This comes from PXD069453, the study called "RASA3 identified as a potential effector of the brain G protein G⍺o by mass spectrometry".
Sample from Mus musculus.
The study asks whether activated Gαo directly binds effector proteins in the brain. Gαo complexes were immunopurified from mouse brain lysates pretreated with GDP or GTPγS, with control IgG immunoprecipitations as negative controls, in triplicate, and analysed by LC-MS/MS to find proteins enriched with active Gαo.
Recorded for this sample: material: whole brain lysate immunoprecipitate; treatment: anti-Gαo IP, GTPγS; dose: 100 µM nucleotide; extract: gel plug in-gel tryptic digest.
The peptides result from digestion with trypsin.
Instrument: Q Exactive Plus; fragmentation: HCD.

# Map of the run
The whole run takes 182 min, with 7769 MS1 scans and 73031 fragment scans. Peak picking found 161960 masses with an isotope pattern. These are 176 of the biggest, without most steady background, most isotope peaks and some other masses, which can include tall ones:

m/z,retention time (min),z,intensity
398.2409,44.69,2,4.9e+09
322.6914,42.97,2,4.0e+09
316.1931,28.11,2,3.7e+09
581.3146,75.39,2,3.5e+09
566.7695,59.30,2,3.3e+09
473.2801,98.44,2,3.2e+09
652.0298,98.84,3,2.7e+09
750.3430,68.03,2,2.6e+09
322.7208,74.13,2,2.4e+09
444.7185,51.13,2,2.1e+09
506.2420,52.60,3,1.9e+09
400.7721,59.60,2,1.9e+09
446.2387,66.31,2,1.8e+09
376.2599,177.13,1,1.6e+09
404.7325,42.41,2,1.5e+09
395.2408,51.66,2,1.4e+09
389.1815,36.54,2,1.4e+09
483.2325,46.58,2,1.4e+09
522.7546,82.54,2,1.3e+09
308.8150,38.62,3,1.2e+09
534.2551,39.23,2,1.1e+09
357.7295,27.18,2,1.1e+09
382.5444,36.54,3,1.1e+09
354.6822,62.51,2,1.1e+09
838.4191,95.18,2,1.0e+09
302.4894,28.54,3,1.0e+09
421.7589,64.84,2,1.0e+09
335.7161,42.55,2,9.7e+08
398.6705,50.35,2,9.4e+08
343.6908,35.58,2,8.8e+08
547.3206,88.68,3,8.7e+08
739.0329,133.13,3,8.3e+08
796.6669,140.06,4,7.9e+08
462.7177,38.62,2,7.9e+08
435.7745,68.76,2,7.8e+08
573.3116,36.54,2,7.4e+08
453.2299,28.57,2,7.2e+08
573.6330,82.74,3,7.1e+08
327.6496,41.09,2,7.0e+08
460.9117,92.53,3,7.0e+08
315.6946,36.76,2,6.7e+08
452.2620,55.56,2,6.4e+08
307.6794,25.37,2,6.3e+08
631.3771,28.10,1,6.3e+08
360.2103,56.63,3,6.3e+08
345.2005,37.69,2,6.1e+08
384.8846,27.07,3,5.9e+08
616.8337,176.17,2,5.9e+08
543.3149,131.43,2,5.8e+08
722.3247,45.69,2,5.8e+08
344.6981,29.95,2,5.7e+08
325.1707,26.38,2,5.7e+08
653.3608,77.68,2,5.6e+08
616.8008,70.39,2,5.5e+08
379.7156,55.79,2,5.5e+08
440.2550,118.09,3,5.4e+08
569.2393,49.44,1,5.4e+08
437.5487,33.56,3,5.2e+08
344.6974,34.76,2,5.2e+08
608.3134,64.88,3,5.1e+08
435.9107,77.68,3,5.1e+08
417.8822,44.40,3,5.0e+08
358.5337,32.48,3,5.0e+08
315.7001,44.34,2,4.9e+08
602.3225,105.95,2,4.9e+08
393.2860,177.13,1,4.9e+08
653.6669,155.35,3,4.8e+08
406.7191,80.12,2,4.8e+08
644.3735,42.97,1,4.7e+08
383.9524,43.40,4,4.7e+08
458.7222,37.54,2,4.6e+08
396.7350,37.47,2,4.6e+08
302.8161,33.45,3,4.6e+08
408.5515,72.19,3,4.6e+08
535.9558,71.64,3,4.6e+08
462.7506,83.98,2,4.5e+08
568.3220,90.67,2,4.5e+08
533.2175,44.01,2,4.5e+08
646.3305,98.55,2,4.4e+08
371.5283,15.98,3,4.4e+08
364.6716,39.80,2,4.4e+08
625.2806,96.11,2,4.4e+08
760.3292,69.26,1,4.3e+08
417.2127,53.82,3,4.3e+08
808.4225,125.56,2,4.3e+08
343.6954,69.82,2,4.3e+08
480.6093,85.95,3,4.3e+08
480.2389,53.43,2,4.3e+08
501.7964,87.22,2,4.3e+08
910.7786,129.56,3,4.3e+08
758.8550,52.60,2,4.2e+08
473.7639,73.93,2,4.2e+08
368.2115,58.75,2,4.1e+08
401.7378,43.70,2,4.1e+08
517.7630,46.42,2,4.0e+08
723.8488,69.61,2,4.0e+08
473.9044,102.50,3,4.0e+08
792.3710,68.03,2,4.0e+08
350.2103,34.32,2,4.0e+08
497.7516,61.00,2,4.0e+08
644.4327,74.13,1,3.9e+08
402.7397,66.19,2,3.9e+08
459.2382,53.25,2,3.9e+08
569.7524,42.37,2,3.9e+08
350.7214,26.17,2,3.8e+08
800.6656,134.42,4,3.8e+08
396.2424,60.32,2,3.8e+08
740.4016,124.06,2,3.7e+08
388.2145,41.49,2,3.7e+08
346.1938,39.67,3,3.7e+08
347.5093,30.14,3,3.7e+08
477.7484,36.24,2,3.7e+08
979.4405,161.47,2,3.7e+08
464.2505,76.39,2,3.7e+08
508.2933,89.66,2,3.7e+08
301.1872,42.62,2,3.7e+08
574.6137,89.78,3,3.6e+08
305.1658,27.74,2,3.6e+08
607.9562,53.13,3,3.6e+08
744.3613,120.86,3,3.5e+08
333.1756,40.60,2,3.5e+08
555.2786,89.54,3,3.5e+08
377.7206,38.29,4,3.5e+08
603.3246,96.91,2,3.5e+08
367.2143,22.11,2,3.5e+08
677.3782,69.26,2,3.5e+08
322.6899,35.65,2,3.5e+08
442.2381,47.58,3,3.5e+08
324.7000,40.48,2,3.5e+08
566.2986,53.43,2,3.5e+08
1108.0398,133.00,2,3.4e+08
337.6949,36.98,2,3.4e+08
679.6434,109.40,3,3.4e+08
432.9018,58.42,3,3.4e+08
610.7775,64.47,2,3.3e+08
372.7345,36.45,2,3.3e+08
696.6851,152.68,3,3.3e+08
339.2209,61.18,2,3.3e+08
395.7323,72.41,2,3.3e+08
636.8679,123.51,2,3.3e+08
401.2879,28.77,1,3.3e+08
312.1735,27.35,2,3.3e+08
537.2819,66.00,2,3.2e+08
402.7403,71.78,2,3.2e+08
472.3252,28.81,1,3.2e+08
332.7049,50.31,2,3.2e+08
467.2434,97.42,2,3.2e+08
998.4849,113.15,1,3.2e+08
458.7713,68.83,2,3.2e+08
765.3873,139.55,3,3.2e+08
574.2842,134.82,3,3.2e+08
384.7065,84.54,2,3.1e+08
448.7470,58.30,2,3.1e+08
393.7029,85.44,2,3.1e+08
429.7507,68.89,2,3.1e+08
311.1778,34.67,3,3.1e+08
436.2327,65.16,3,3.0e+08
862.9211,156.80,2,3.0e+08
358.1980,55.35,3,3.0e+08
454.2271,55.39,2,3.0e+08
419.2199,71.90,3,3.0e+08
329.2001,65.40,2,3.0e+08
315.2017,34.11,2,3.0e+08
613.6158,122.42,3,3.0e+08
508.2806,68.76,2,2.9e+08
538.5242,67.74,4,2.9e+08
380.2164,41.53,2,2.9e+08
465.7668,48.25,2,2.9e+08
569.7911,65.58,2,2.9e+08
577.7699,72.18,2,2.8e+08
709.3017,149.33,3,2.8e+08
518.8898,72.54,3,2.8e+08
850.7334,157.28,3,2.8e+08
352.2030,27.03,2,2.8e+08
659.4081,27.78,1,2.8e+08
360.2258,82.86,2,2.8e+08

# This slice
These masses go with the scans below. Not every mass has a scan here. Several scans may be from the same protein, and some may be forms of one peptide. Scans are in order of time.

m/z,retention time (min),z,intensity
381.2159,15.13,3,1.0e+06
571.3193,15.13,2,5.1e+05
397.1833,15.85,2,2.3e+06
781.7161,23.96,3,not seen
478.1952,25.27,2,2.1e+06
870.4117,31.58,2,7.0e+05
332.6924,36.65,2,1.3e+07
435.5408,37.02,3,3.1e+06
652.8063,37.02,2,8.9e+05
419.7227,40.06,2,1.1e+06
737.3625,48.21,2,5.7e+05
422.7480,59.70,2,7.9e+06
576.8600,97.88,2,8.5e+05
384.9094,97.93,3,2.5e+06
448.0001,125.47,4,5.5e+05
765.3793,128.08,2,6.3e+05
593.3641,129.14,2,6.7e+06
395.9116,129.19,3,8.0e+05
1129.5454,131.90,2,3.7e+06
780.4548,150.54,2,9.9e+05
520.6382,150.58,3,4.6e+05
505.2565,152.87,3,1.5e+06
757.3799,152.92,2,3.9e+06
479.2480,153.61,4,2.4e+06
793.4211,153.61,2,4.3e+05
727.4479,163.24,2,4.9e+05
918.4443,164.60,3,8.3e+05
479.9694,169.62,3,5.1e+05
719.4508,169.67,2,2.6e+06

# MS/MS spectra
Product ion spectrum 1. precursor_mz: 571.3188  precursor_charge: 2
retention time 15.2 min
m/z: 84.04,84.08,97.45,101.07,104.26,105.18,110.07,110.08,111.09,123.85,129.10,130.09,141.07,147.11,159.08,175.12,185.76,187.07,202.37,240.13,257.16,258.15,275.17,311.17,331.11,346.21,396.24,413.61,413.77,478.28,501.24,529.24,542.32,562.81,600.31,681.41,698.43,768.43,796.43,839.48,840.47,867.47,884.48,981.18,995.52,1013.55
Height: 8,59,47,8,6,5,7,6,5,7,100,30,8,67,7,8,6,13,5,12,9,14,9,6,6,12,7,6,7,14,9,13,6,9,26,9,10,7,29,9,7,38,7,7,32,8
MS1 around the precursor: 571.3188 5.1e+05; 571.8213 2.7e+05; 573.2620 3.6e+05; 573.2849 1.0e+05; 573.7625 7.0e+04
Peaks accounted for: y1 147.11, y2 275.17, y3 346.21, y5 542.32, y6 698.43, y7++ 413.77, y8++ 478.28, b2 187.07, b5 600.31, b7 796.43, b8 867.47, b9 995.52, y1-H2O 129.10, y1-NH3 130.09, y2-H2O 257.16, y2-NH3 258.15, y6-NH3 681.41, a2 159.08, a7 768.43, p-NH3++ 562.81, Imm-E-H2O 84.04, Imm-K-NH3 84.08, Imm-Q 101.07
First choice: ADEKRPVAQK [99%]

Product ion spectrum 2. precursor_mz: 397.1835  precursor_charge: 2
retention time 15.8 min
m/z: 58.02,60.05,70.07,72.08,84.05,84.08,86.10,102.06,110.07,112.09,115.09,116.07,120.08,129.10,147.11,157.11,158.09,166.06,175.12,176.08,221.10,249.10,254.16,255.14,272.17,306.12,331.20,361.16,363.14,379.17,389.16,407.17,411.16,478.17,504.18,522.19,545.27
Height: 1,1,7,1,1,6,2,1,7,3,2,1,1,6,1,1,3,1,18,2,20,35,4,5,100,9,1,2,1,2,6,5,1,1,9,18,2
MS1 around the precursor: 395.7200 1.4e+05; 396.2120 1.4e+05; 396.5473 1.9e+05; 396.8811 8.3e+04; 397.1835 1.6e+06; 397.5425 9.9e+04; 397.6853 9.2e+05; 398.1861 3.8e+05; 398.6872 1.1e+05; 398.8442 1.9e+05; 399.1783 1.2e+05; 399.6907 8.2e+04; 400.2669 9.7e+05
Peaks accounted for: y1 175.12, y2 272.17, y5 545.27, b2 249.10, b3 306.12, b4 407.17, b5 522.19, y1-H2O 157.11, y1-NH3 158.09, y2-H2O 254.16, y2-NH3 255.14, b4-H2O 389.16, b5-H2O 504.18, a1 84.05, a2 221.10, a4 379.17, int HGTD 411.16, Imm-P 70.07, Imm-H 110.07, Imm-R-NH3 112.09
First choice: (-17.03)-QHGTDPR [99%]

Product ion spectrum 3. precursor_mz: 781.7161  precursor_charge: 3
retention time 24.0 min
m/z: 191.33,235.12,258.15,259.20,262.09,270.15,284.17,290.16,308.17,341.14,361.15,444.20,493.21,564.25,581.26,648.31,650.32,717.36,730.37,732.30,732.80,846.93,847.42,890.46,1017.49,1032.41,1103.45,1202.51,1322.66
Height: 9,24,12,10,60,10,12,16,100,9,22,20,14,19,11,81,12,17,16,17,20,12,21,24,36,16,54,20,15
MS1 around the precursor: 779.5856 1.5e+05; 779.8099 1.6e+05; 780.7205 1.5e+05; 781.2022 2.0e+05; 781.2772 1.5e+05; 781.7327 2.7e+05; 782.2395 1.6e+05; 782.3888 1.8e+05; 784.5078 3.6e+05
Peaks accounted for: y2 284.17, y3 444.20, y4 581.26, y7 890.46, y14++ 846.93, y17++ 1017.49, b3 308.17, b3-H2O 290.16, y14++ 13C 847.42
First choice: VAHPQ(+0.98)DPHHSSEKPVIHC(+57.02)HK selected as M+2 [60%]; VAHPQDPHHSSEKPVIHC(+57.02)HK selected as M+3 [30%]
Deamidation and a 13C precursor both add about 1 Da.

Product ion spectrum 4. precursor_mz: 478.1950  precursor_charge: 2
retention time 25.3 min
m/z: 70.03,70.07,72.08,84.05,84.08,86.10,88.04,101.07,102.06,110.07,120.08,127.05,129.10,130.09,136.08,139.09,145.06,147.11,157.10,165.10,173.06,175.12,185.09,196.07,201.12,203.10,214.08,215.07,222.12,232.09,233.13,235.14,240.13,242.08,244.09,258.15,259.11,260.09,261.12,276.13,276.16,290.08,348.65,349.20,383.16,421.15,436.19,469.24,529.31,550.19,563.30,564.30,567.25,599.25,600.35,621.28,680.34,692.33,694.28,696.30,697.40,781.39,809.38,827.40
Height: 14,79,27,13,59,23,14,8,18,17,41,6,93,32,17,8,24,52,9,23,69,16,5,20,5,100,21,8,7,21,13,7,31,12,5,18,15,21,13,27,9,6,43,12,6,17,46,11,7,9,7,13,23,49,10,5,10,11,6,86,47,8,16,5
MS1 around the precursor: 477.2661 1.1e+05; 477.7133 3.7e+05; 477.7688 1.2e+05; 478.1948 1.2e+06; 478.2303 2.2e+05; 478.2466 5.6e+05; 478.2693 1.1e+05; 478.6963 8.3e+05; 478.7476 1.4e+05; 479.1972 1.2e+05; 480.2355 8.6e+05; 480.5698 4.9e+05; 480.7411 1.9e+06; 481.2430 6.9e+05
Peaks accounted for: y1 147.11, y2 276.16, y3 436.19, y4 599.25, y5 696.30, y5++ 348.65, b2 173.06, b3 260.09, y1-H2O 129.10, y1-NH3 130.09, y2-H2O 258.15, y6-H2O++ 383.16, b3-H2O 242.08, a1 88.04, a2 145.06, a3 232.09, int SP-CO 157.10, int SP 185.09, int PY-CO 233.13, int PY 261.12, int C(+57.02)E 290.08, int PYC(+57.02) 421.15, int PYC(+57.02)E 550.19, Imm-P 70.07, Imm-E-H2O 84.05, Imm-K-NH3 84.08, Imm-E 102.06, Imm-Y 136.08
First choice: DGSPYC(+57.02)EK [99%]

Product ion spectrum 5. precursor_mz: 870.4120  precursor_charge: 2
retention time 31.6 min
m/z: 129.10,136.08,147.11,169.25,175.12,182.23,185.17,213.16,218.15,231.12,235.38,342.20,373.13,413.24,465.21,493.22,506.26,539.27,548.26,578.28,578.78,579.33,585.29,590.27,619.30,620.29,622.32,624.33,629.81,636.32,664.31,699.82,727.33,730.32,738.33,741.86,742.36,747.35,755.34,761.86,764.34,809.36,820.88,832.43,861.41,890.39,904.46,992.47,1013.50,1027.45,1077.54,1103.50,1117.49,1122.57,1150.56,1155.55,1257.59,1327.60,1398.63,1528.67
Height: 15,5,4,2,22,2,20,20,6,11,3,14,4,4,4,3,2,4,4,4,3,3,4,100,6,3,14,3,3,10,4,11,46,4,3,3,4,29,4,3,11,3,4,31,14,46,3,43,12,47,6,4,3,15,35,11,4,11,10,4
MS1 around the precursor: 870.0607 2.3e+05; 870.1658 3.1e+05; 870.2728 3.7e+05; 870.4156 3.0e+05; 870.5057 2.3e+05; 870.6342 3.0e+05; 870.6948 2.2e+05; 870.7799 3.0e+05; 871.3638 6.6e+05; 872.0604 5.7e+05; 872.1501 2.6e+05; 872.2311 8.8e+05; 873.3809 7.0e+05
Peaks accounted for: y1 175.12, y4 493.22, y5 590.27, y6 727.33, y7 890.39, y8 1027.45, y9 1155.55, y9++ 578.28, y11 1327.60, y11++ 664.31, y12 1398.63, y12++ 699.82, y13++ 764.34, y14++ 820.88, b2 213.16, b3 342.20, b4 413.24, b6 585.29, b9 1013.50, b10 1150.56, y13-H2O++ 755.34, b8-H2O 832.43, a2 185.17, a10 1122.57, p-H2O++ 861.41, int EAGD 373.13, Imm-Y 136.08
First choice: VLEAGDKHYHPSC(+57.02)AR [90%]

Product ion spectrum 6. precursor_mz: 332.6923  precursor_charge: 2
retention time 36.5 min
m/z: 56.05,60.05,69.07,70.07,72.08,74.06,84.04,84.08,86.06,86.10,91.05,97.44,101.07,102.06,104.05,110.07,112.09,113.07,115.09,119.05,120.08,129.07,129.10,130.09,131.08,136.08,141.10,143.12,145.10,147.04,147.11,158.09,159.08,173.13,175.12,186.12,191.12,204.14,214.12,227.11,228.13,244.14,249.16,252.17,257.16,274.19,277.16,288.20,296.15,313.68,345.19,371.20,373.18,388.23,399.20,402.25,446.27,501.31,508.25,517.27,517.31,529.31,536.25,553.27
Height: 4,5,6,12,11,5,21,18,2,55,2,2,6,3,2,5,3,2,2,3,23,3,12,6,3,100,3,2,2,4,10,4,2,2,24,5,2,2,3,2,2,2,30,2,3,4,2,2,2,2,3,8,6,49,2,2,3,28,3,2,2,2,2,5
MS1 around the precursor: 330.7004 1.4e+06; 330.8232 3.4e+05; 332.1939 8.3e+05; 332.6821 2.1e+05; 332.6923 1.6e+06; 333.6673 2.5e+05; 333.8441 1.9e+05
Peaks accounted for: none
First choice: no reliable match

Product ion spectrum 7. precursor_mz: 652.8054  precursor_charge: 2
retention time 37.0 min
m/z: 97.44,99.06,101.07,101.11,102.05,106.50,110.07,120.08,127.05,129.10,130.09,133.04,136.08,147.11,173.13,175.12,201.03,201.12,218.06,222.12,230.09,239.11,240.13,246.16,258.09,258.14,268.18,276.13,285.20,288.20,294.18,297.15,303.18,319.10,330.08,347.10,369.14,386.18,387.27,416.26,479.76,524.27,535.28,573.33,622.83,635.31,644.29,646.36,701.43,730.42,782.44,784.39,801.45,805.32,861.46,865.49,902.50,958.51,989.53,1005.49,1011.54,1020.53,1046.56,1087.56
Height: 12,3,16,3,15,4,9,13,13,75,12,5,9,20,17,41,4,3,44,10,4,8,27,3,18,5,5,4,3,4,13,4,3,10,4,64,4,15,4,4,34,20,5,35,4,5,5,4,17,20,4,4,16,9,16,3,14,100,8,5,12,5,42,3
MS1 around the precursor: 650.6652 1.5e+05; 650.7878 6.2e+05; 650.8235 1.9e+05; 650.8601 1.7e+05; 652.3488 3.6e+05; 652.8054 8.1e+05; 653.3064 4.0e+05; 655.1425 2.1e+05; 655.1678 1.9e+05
Peaks accounted for: y1 175.12, y2 288.20, y3 387.27, y5 573.33, y6 701.43, y7 861.46, y8 958.51, y8++ 479.76, y9 1087.56, b2 218.06, b3 347.10, y9-H2O++ 535.28, a1 133.04, a3 319.10, p-NH3++ 644.29, int PC(+57.02)-CO 230.09, int PC(+57.02) 258.09, int PC(+57.02)K 386.18, Imm-K 101.11, Imm-E 102.05
First choice: C(+57.02)GEPC(+57.02)KGEVLR [99%]

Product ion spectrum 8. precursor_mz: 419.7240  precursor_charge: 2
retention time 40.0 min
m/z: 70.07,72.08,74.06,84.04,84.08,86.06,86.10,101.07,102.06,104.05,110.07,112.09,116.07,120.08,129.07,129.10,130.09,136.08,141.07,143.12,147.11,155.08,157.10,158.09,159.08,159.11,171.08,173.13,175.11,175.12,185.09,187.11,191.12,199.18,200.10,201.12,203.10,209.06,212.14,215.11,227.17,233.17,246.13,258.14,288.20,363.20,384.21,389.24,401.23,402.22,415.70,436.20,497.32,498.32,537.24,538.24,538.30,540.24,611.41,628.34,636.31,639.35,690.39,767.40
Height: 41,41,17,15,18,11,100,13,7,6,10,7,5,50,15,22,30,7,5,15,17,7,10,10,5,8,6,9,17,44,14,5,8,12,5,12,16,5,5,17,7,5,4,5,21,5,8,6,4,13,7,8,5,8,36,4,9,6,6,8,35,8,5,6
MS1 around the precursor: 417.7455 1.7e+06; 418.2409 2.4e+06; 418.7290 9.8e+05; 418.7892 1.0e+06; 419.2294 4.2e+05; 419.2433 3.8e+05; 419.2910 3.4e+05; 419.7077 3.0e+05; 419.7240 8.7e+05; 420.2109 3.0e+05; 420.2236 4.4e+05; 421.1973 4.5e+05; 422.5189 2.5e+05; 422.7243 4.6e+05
Peaks accounted for: y1 175.12, y4 538.30, y5 639.35, y7 767.40, y7++ 384.21, b2 129.07, b3 200.10, y1-NH3 158.09, a2 101.07, Imm-T 74.06, Imm-L/I 86.10, Imm-R-NH3 112.09, Imm-Y 136.08
First choice: AGATSLYR [98%]

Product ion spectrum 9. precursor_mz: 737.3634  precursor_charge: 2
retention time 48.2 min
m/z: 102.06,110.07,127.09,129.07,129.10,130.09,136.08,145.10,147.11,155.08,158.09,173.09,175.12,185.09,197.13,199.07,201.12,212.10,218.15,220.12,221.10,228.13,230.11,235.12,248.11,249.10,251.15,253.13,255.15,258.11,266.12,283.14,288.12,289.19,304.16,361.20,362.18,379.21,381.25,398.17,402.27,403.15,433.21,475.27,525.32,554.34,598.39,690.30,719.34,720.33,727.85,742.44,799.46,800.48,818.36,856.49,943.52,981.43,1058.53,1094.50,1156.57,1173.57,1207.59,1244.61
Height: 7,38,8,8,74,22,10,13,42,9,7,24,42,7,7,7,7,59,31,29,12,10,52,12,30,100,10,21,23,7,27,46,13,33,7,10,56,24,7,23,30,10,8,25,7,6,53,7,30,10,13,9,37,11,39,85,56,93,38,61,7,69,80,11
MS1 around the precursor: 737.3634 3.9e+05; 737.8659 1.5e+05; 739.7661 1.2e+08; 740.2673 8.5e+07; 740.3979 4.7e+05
Peaks accounted for: y1 147.11, y2 218.15, y3 289.19, y4 402.27, y6 598.39, y8 742.44, y9 799.46, y10 856.49, y11 943.52, y13 1173.57, y14 1244.61, b2 129.07, b3 230.11, y1-H2O 129.10, y1-NH3 130.09, y2-NH3 201.12, b3-H2O 212.10, b4-H2O 283.14, b5-H2O 398.17, int AT-CO 145.10, int AT-H2O 155.08, int AT 173.09, int SP 185.09, int PV 197.13, int TAD 288.12, int TADD 403.15
First choice: GATADDSGGGSPVLAAK [99%]

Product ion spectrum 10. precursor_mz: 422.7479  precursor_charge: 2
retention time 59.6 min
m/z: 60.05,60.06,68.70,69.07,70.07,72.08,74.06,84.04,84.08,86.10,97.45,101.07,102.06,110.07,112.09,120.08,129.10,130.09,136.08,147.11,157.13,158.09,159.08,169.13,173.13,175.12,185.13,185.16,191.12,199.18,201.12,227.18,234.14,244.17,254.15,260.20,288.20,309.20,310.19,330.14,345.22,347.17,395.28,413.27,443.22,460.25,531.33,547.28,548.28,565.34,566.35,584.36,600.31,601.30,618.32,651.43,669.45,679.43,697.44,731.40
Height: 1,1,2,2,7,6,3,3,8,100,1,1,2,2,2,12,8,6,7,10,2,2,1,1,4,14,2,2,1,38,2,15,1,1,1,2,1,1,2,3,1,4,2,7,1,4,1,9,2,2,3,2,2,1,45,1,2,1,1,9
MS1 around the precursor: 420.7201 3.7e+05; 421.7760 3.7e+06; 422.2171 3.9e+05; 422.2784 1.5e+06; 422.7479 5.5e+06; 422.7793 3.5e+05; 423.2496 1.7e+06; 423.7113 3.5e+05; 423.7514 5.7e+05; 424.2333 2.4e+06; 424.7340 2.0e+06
Peaks accounted for: y1 175.12, y3 347.17, y4 460.25, y5 547.28, y6 618.32, y7 731.40, b2 227.18, y1-NH3 158.09, y3-NH3 330.14, y4-NH3 443.22, y6-H2O 600.31, a2 199.18, int LA-CO 157.13, int AS 159.08, int SL-CO 173.13, int LA 185.13, int SL 201.12, Imm-S 60.05, Imm-L/I 86.10, Imm-R-NH3 112.09
First choice: ILASLGDR [99%]

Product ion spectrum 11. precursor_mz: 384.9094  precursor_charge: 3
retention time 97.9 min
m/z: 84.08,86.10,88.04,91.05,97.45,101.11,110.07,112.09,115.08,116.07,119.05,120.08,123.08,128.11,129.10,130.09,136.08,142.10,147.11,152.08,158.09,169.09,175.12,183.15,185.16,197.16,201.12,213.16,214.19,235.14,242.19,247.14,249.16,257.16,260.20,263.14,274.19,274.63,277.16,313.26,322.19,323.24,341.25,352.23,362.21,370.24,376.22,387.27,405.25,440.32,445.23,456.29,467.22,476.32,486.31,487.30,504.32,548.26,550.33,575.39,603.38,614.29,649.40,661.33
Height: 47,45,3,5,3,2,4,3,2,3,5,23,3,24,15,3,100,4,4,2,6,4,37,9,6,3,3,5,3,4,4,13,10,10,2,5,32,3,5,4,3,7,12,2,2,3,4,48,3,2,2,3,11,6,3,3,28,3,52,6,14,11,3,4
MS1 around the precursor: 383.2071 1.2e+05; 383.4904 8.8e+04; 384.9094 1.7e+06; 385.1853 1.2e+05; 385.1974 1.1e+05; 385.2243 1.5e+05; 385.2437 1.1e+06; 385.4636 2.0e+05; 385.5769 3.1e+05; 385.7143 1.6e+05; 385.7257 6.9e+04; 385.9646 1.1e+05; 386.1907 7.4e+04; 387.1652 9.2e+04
Peaks accounted for: y1 175.12, y2 274.19, y3 387.27, y4 550.33, y5 649.40, b2 242.19, b3 341.25, b4 504.32, b5 603.38, y1-NH3 158.09, y2-NH3 257.16, y3-NH3 370.24, b3-H2O 323.24, b4-H2O 486.31, a1 101.11, a2 214.19, a3 313.26, a4 476.32, a5 575.39, int LV-CO 185.16, int LV 213.16, int VY-CO 235.14, int YL-CO 249.16, int VY 263.14, int YL 277.16, int VYV 362.21, int LVY 376.22, Imm-K-NH3 84.08, Imm-L/I 86.10, Imm-R-NH3 112.09, Imm-Y 136.08
First choice: KLVYVYLVR [99%]

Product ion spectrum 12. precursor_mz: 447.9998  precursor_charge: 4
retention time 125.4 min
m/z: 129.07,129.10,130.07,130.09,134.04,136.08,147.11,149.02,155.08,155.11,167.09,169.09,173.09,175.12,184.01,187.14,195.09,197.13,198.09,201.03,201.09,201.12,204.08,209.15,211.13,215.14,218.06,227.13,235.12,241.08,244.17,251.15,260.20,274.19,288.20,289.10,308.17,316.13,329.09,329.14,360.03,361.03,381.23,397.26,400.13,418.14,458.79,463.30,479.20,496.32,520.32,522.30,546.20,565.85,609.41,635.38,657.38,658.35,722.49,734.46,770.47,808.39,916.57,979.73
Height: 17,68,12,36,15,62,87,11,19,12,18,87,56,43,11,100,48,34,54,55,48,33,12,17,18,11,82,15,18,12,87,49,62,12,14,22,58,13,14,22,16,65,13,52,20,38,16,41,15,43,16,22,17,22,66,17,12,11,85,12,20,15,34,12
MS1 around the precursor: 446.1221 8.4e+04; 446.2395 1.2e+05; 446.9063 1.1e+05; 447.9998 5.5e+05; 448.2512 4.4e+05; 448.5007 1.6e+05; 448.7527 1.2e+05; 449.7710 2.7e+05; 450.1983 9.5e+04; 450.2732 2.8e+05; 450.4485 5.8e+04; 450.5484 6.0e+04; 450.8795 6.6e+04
Peaks accounted for: y1 147.11, y2 260.20, y3 397.26, y4 496.32, y5 609.41, y6 722.49, y8 916.57, y8++ 458.79, y10++ 565.85, b2 218.06, b3 289.10, b4 418.14, b5 546.20, y1-H2O 129.10, y1-NH3 130.09, b4-H2O 400.13, int LGH 308.17, int AEQ 329.14, int HLLV 463.30
First choice: GC(+57.02)AEQLTLGHLLVHLK [99%]

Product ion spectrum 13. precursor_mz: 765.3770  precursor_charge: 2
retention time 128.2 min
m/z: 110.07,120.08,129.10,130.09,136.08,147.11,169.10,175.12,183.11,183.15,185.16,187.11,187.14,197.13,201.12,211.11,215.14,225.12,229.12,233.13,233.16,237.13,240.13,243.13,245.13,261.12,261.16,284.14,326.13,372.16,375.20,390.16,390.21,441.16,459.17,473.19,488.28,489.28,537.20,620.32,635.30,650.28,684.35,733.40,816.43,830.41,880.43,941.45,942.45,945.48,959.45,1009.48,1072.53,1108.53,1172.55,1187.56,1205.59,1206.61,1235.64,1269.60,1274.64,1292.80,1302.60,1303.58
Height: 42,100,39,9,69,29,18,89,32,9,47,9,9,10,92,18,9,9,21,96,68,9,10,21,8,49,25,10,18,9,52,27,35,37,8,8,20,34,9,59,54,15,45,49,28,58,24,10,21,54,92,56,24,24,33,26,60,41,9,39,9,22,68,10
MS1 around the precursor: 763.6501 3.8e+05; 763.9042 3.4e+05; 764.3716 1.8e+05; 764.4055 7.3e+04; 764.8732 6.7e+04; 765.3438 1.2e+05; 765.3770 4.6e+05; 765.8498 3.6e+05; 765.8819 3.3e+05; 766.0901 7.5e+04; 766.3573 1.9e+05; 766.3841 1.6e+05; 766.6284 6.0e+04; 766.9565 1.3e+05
Peaks accounted for: y1 175.12, y3 390.21, y4 489.28, y5 620.32, y6 733.40, y7 880.43, y8 1009.48, y9 1172.55, y10 1269.60, y10++ 635.30, b2 261.16, y7-CH4SO 816.43, y8-CH4SO 945.48, y10-CH4SO 1205.59, a2 233.16, int PYE 390.16, int PYEM(+15.99) 537.20, int PYEM(+15.99)L 650.28, Imm-F 120.08, Imm-Y 136.08
First choice: IFPYEM(+15.99)LMVTNR [99%]

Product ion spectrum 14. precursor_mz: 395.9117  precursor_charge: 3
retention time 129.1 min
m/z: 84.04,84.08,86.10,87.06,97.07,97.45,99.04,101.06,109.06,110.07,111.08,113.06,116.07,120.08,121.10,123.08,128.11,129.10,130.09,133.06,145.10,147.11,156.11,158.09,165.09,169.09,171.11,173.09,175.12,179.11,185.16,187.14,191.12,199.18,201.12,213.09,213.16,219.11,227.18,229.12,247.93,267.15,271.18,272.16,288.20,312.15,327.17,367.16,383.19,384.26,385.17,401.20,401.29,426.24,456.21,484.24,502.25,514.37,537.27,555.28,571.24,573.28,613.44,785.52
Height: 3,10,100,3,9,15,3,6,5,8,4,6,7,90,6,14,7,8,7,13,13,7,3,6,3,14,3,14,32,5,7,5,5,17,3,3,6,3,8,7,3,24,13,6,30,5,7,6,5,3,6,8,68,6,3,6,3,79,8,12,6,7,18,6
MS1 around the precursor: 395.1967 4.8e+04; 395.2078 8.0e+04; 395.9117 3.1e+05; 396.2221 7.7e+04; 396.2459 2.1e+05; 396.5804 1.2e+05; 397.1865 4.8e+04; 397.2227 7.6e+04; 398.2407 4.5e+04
Peaks accounted for: y1 175.12, y2 288.20, y3 401.29, y4 514.37, y5 613.44, y7 785.52, b2 173.09, b3 272.16, b4 401.20, b5 502.25, b6 573.28, y1-NH3 158.09, y2-NH3 271.18, y3-NH3 384.26, b4-H2O 383.19, b5-H2O 484.24, b6-H2O 555.28, a2 145.10, int AV 171.11, int VL-CO 185.16, int LL-CO 199.18, int VE-CO 201.12, int VL 213.16, int LL 227.18, int VE 229.12, Imm-E-H2O 84.04, Imm-L/I 86.10
First choice: TAVETAVLLLR [99%]

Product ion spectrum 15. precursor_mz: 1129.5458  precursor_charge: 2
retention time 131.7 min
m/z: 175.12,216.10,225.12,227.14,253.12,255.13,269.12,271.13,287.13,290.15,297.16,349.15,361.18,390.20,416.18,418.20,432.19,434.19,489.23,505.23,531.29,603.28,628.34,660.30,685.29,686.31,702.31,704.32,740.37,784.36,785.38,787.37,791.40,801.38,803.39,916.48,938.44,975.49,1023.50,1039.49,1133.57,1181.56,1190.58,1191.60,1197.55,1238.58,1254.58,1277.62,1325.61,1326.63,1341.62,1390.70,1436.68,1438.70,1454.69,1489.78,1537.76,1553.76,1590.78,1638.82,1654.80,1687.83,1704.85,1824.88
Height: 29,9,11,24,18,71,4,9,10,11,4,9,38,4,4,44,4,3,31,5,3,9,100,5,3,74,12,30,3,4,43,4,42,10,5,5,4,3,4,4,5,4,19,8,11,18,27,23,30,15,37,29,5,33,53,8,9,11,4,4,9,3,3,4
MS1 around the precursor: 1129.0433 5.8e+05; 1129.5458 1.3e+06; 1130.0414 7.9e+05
Peaks accounted for: none
First choice: unknown

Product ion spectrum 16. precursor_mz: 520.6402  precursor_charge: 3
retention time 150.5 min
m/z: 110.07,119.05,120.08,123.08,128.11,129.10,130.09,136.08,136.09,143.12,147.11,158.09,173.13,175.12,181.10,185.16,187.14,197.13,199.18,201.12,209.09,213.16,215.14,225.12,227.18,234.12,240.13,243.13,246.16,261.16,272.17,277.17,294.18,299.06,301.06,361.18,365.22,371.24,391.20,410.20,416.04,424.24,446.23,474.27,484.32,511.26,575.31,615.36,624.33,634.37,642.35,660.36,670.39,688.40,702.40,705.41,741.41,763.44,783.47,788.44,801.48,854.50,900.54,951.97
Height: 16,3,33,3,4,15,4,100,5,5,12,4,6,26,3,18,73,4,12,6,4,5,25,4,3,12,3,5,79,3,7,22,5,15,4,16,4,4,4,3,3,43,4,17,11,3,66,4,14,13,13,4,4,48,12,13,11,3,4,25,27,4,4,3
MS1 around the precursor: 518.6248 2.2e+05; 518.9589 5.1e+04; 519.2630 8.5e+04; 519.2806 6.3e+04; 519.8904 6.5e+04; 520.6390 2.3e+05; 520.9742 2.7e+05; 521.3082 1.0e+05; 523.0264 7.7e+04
Peaks accounted for: y1 175.12, y2 246.16, y3 361.18, y3++ 181.10, y4 474.27, y5 575.31, y6 688.40, y7 801.48, y8 900.54, b2 215.14, b7 660.36, y1-NH3 158.09, y6-H2O 670.39, y7-H2O 783.47, b2-H2O 197.13, b7-H2O 642.35, b8-H2O 741.41, b9-H2O 854.50, a2 187.14, int SL-CO 173.13, int LV-CO 185.16, int LL-CO 199.18, int SL 201.12, int LV 213.16, int LL 227.18
First choice: TLTSGSLVLLTLDAR [99%]

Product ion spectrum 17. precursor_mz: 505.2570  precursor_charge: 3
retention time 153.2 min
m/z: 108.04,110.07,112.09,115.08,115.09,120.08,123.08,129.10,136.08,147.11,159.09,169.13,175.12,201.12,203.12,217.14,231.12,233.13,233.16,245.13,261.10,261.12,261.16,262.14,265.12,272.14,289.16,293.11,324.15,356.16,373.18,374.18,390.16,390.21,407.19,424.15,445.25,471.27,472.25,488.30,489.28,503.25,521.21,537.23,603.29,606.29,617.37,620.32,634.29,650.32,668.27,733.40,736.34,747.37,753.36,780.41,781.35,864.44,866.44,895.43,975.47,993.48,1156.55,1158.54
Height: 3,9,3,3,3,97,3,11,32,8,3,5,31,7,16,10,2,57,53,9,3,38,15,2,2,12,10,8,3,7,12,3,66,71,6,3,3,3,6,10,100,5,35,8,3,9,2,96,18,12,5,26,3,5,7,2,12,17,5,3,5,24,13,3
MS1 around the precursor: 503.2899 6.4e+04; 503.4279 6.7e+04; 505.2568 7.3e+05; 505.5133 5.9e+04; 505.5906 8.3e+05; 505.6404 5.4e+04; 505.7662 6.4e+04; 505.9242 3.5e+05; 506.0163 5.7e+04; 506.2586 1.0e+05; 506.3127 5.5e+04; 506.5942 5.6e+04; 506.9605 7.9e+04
Against scan 13, this peptide measures about 15.99 Da lighter. Shared peaks include scan 13's b2, y1, y3, y4, y5 and y6. Moved by the same mass: that scan's y7 to 864.44, y8 to 993.48, y9 to 1156.55.
Peaks accounted for: y1 175.12, y2 289.16, y3 390.21, y4 489.28, y5 620.32, y6 733.40, y7 864.44, y8 993.48, y9 1156.55, b2 261.16, b5 650.32, b6 781.35, y2-NH3 272.14, y3-NH3 373.18, y4-H2O 471.27, y4-NH3 472.25, y5-NH3 603.29, y8-H2O 975.47, a2 233.16, a6 753.36, int VT 201.12, int MV-CO 203.12, int ML-CO 217.14, int MV 231.12, int PY-CO 233.13, int ML 245.13, int PY 261.12, int YE-CO 265.12, int YE 293.11, int PYE 390.16, int YEM 424.15, int PYEM 521.21, int FPYE 537.23, int PYEML 634.29, Imm-R-NH3 112.09, Imm-F 120.08, Imm-Y 136.08
First choice: IFPYEMLMVTNR [99%]

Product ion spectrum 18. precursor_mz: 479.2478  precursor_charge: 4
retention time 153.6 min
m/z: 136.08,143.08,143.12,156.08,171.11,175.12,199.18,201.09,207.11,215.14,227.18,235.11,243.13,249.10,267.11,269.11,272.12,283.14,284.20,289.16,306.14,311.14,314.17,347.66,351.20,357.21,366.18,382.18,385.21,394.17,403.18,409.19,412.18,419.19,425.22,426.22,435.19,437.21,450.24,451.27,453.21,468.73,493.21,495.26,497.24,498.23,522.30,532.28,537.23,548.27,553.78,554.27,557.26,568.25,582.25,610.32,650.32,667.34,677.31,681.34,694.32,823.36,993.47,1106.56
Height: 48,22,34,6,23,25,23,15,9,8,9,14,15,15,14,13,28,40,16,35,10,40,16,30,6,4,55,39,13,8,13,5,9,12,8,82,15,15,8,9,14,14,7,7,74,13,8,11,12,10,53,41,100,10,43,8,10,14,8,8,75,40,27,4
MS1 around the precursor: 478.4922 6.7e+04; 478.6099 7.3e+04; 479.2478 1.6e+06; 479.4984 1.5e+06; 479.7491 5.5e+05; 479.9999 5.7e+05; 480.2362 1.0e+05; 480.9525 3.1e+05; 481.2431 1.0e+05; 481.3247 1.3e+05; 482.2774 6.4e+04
Peaks accounted for: y1 175.12, y2 289.16, y3 426.22, y4 557.26, y5 694.32, y5++ 347.66, y6 823.36, y6++ 412.18, y7++ 468.73, y8 993.47, y8++ 497.24, y9 1106.56, y9++ 553.78, y10++ 610.32, b2 311.14, b3 382.18, b4 453.21, b5 582.25, y6-H2O++ 403.18, a2 283.14, a4 425.22, int AA 143.08, int LG-CO 143.12, int LG 171.11, int II-CO 199.18, int AE 201.09, int YA-CO 207.11, int EI-CO 215.14, int II 227.18, int YA 235.11, int EI 243.13, int EH-H2O 249.10, int EH 267.11, int HM 269.11, int AAE 272.12, int ILG 284.20, int YAA 306.14, int AEI 314.17, int AAEI 385.21, int YAAE 435.19, int GLEH 437.21, Imm-Y 136.08
First choice: FYAAEIILGLEHMHNR [99%]

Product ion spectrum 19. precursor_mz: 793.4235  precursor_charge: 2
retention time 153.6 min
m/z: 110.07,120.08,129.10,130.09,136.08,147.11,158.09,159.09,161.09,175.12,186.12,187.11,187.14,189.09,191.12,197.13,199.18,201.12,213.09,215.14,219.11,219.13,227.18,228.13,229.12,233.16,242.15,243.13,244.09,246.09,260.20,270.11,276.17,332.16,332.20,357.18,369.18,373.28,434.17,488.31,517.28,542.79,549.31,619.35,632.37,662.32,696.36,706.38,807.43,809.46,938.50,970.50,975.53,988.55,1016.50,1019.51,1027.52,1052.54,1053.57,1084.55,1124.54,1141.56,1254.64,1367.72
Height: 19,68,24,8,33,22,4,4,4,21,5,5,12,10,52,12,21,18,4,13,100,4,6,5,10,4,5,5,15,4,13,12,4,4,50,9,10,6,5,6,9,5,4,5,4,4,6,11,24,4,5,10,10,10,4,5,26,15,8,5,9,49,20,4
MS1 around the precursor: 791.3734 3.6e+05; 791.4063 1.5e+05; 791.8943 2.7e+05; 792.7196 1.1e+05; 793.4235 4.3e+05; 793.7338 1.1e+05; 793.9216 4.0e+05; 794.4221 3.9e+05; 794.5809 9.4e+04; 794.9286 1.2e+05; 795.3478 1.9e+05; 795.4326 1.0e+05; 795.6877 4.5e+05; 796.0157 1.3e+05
Peaks accounted for: y1 147.11, y2 260.20, y3 373.28, y4 488.31, y5 619.35, y6 706.38, y7 807.43, y8 970.50, y9 1027.52, y10 1141.56, y11 1254.64, y12 1367.72, b2 219.11, b3 332.20, y1-H2O 129.10, y1-NH3 130.09, y10-NH3 1124.54, a2 191.12, int TS-CO 161.09, int TS 189.09, int LI-CO 199.18, int DL-CO 201.12, int LI 227.18, int IN 228.13, int DL 229.12, Imm-F 120.08, Imm-Y 136.08
First choice: AFLINGYTSMDLLK [90%]

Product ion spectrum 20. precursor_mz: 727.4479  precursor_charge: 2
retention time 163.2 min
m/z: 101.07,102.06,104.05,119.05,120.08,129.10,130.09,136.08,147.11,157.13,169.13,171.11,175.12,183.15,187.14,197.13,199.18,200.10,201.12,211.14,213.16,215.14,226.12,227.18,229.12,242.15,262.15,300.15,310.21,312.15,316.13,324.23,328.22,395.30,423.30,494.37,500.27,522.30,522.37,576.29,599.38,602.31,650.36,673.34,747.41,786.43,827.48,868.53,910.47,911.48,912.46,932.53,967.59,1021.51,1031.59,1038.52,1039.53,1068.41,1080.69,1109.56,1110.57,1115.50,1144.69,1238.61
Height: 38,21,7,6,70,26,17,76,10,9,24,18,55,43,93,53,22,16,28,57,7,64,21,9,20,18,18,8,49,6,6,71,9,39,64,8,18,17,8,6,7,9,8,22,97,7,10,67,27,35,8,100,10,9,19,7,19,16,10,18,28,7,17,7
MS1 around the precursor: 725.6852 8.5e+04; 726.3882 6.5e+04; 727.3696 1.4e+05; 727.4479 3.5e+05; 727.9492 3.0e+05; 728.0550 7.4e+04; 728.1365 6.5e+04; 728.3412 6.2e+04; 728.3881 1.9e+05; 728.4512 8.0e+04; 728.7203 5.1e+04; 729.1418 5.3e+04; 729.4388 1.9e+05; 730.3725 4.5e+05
Peaks accounted for: y1 147.11, y8 932.53, y9 1031.59, y10 1144.69, b2 197.13, b3 310.21, b4 423.30, b5 522.37, y1-H2O 129.10, y1-NH3 130.09, y8-CH4SO 868.53, a2 169.13, a4 395.30, a5 494.37, int PII 324.23, int PIMM(+15.99)L 602.31, int PIMM(+15.99)LA 673.34, Imm-M 104.05
First choice: VPIIVPIMM(+15.99)LAIK [50%]; VPIIVPIM(+15.99)MLAIK [40%]
The doubt is over which residue is modified.

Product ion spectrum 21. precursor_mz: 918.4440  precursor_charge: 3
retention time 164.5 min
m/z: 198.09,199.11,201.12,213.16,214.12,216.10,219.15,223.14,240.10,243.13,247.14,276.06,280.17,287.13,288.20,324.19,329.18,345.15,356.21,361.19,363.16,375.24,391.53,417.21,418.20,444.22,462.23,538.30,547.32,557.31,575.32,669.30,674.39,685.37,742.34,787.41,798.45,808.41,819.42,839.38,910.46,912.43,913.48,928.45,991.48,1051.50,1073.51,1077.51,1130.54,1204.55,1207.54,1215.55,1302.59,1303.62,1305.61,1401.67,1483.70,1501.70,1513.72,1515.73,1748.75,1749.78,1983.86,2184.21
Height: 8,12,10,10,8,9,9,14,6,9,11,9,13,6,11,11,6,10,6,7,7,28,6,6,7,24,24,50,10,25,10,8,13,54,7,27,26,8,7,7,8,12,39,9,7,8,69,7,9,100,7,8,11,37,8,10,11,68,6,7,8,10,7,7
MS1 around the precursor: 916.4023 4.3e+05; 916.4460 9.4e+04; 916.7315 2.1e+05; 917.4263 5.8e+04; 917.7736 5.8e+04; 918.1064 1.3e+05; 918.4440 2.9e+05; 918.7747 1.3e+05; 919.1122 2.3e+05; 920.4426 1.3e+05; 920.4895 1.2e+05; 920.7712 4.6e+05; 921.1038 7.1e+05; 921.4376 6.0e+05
Peaks accounted for: y2 288.20, y3 375.24, y4 538.30, y5 685.37, y6 798.45, y7 913.48, y8 1073.51, y9 1204.55, y10 1303.62, y12 1501.70, y14 1748.75, b2 247.14, b3 361.19, b4 462.23, b5 575.32, b6 674.39, y12-H2O 1483.70, b4-H2O 444.22, b5-H2O 557.31, a2 219.15, a5 547.32, p-NH3+++ 912.43, int NT-H2O 198.09, int PT 199.11, int TV 201.12, int IV 213.16, int NT 216.10, int C(+57.02)D 276.06, int NTI 329.18, int FNT-H2O 345.15, int FNT 363.16
First choice: VFNTIVGSSVSC(+57.02)PTVMC(+57.02)DIFYSLR selected as M+1 [99%]

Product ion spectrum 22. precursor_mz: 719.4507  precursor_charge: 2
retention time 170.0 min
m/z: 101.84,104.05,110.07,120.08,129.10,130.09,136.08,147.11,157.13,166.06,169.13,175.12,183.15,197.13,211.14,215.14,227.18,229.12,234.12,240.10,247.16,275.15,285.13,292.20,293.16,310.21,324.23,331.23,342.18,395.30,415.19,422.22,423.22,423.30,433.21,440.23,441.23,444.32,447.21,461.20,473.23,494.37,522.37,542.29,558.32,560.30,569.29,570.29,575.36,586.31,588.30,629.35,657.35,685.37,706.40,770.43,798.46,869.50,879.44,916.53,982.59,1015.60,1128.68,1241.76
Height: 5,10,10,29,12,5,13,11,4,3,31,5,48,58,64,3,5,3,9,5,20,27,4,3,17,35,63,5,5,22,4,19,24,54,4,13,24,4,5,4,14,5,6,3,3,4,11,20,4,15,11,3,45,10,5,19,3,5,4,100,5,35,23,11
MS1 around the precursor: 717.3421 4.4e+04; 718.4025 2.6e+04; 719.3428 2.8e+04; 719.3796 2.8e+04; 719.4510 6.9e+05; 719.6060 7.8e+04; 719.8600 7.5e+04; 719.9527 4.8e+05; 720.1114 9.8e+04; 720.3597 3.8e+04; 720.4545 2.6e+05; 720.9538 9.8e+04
Peaks accounted for: y1 147.11, y3 331.23, y4 444.32, y5 575.36, y6 706.40, y8 916.53, y9 1015.60, y10 1128.68, y11 1241.76, b2 197.13, b3 310.21, b4 423.30, b5 522.37, y1-H2O 129.10, y1-NH3 130.09, b3-H2O 292.20, a2 169.13, a4 395.30, a5 494.37, int PII 324.23, int PIM 342.18, int MMLA 447.21, int PIMM 473.23, int PIMML 586.31, int PIMMLA 657.35, Imm-M 104.05
First choice: VPIIVPIMMLAIK [99%]

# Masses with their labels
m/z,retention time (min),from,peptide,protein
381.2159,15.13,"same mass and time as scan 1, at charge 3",ADEKRPVAQK,Pip5k1c
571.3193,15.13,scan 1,ADEKRPVAQK,Pip5k1c
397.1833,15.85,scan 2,(-17.03)-QHGTDPR,a variant or close relative of Ablim1
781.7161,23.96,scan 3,VAHPQ(+0.98)DPHHSSEKPVIHC(+57.02)HK selected as M+2 (uncertain),Ablim1
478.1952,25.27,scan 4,DGSPYC(+57.02)EK,Ablim1
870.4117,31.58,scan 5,VLEAGDKHYHPSC(+57.02)AR,Ablim1
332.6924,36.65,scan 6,unknown,-
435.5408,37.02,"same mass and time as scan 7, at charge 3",C(+57.02)GEPC(+57.02)KGEVLR,Ablim1
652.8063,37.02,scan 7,C(+57.02)GEPC(+57.02)KGEVLR,Ablim1
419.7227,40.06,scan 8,AGATSLYR,Lgi3
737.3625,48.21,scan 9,GATADDSGGGSPVLAAK,Fmn2
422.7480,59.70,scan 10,ILASLGDR,Anks1b
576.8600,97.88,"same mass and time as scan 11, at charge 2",KLVYVYLVR,Ap3b2 (or a close relative)
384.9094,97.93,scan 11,KLVYVYLVR,Ap3b2 (or a close relative)
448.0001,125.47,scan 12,GC(+57.02)AEQLTLGHLLVHLK,Traf3
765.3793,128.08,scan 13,IFPYEM(+15.99)LMVTNR,Ablim1
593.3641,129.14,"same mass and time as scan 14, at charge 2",TAVETAVLLLR,Cct3
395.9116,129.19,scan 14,TAVETAVLLLR,Cct3
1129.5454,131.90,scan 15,unknown,-
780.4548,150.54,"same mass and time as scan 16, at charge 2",TLTSGSLVLLTLDAR,Ap3b2
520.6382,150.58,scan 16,TLTSGSLVLLTLDAR,Ap3b2
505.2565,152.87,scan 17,IFPYEMLMVTNR,Ablim1
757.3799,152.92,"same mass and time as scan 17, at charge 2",IFPYEMLMVTNR,Ablim1
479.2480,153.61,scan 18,FYAAEIILGLEHMHNR,Grk2
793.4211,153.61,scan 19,AFLINGYTSMDLLK,Anks1b
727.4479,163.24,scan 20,VPIIVPIMM(+15.99)LAIK (site uncertain),Ap3b2
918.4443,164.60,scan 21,VFNTIVGSSVSC(+57.02)PTVMC(+57.02)DIFYSLR selected as M+1,Rasa2
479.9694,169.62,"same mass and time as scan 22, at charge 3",VPIIVPIMMLAIK,Ap3b2
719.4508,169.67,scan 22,VPIIVPIMMLAIK,Ap3b2

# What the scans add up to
- Scans 2, 3, 4, 5, 7, 13 and 17: 6 peptides of Actin-binding LIM protein 1 (Ablim1, Q8K4G5) or of its close relatives.
- Scans 10 and 19: 2 peptides of Ankyrin repeat and sterile alpha motif domain-containing protein 1B (Anks1b, Q8BIZ1). These scans cover residues 903-916 and 938-945 of its 1259 residues.
- Scans 11, 16, 20 and 22: 3 peptides of AP-3 complex subunit beta-2 (Ap3b2, Q9JME5). These scans cover residues 91-99, 139-151 and 1038-1052 of its 1082 residues. 1 of the peptides could also come from a close relative.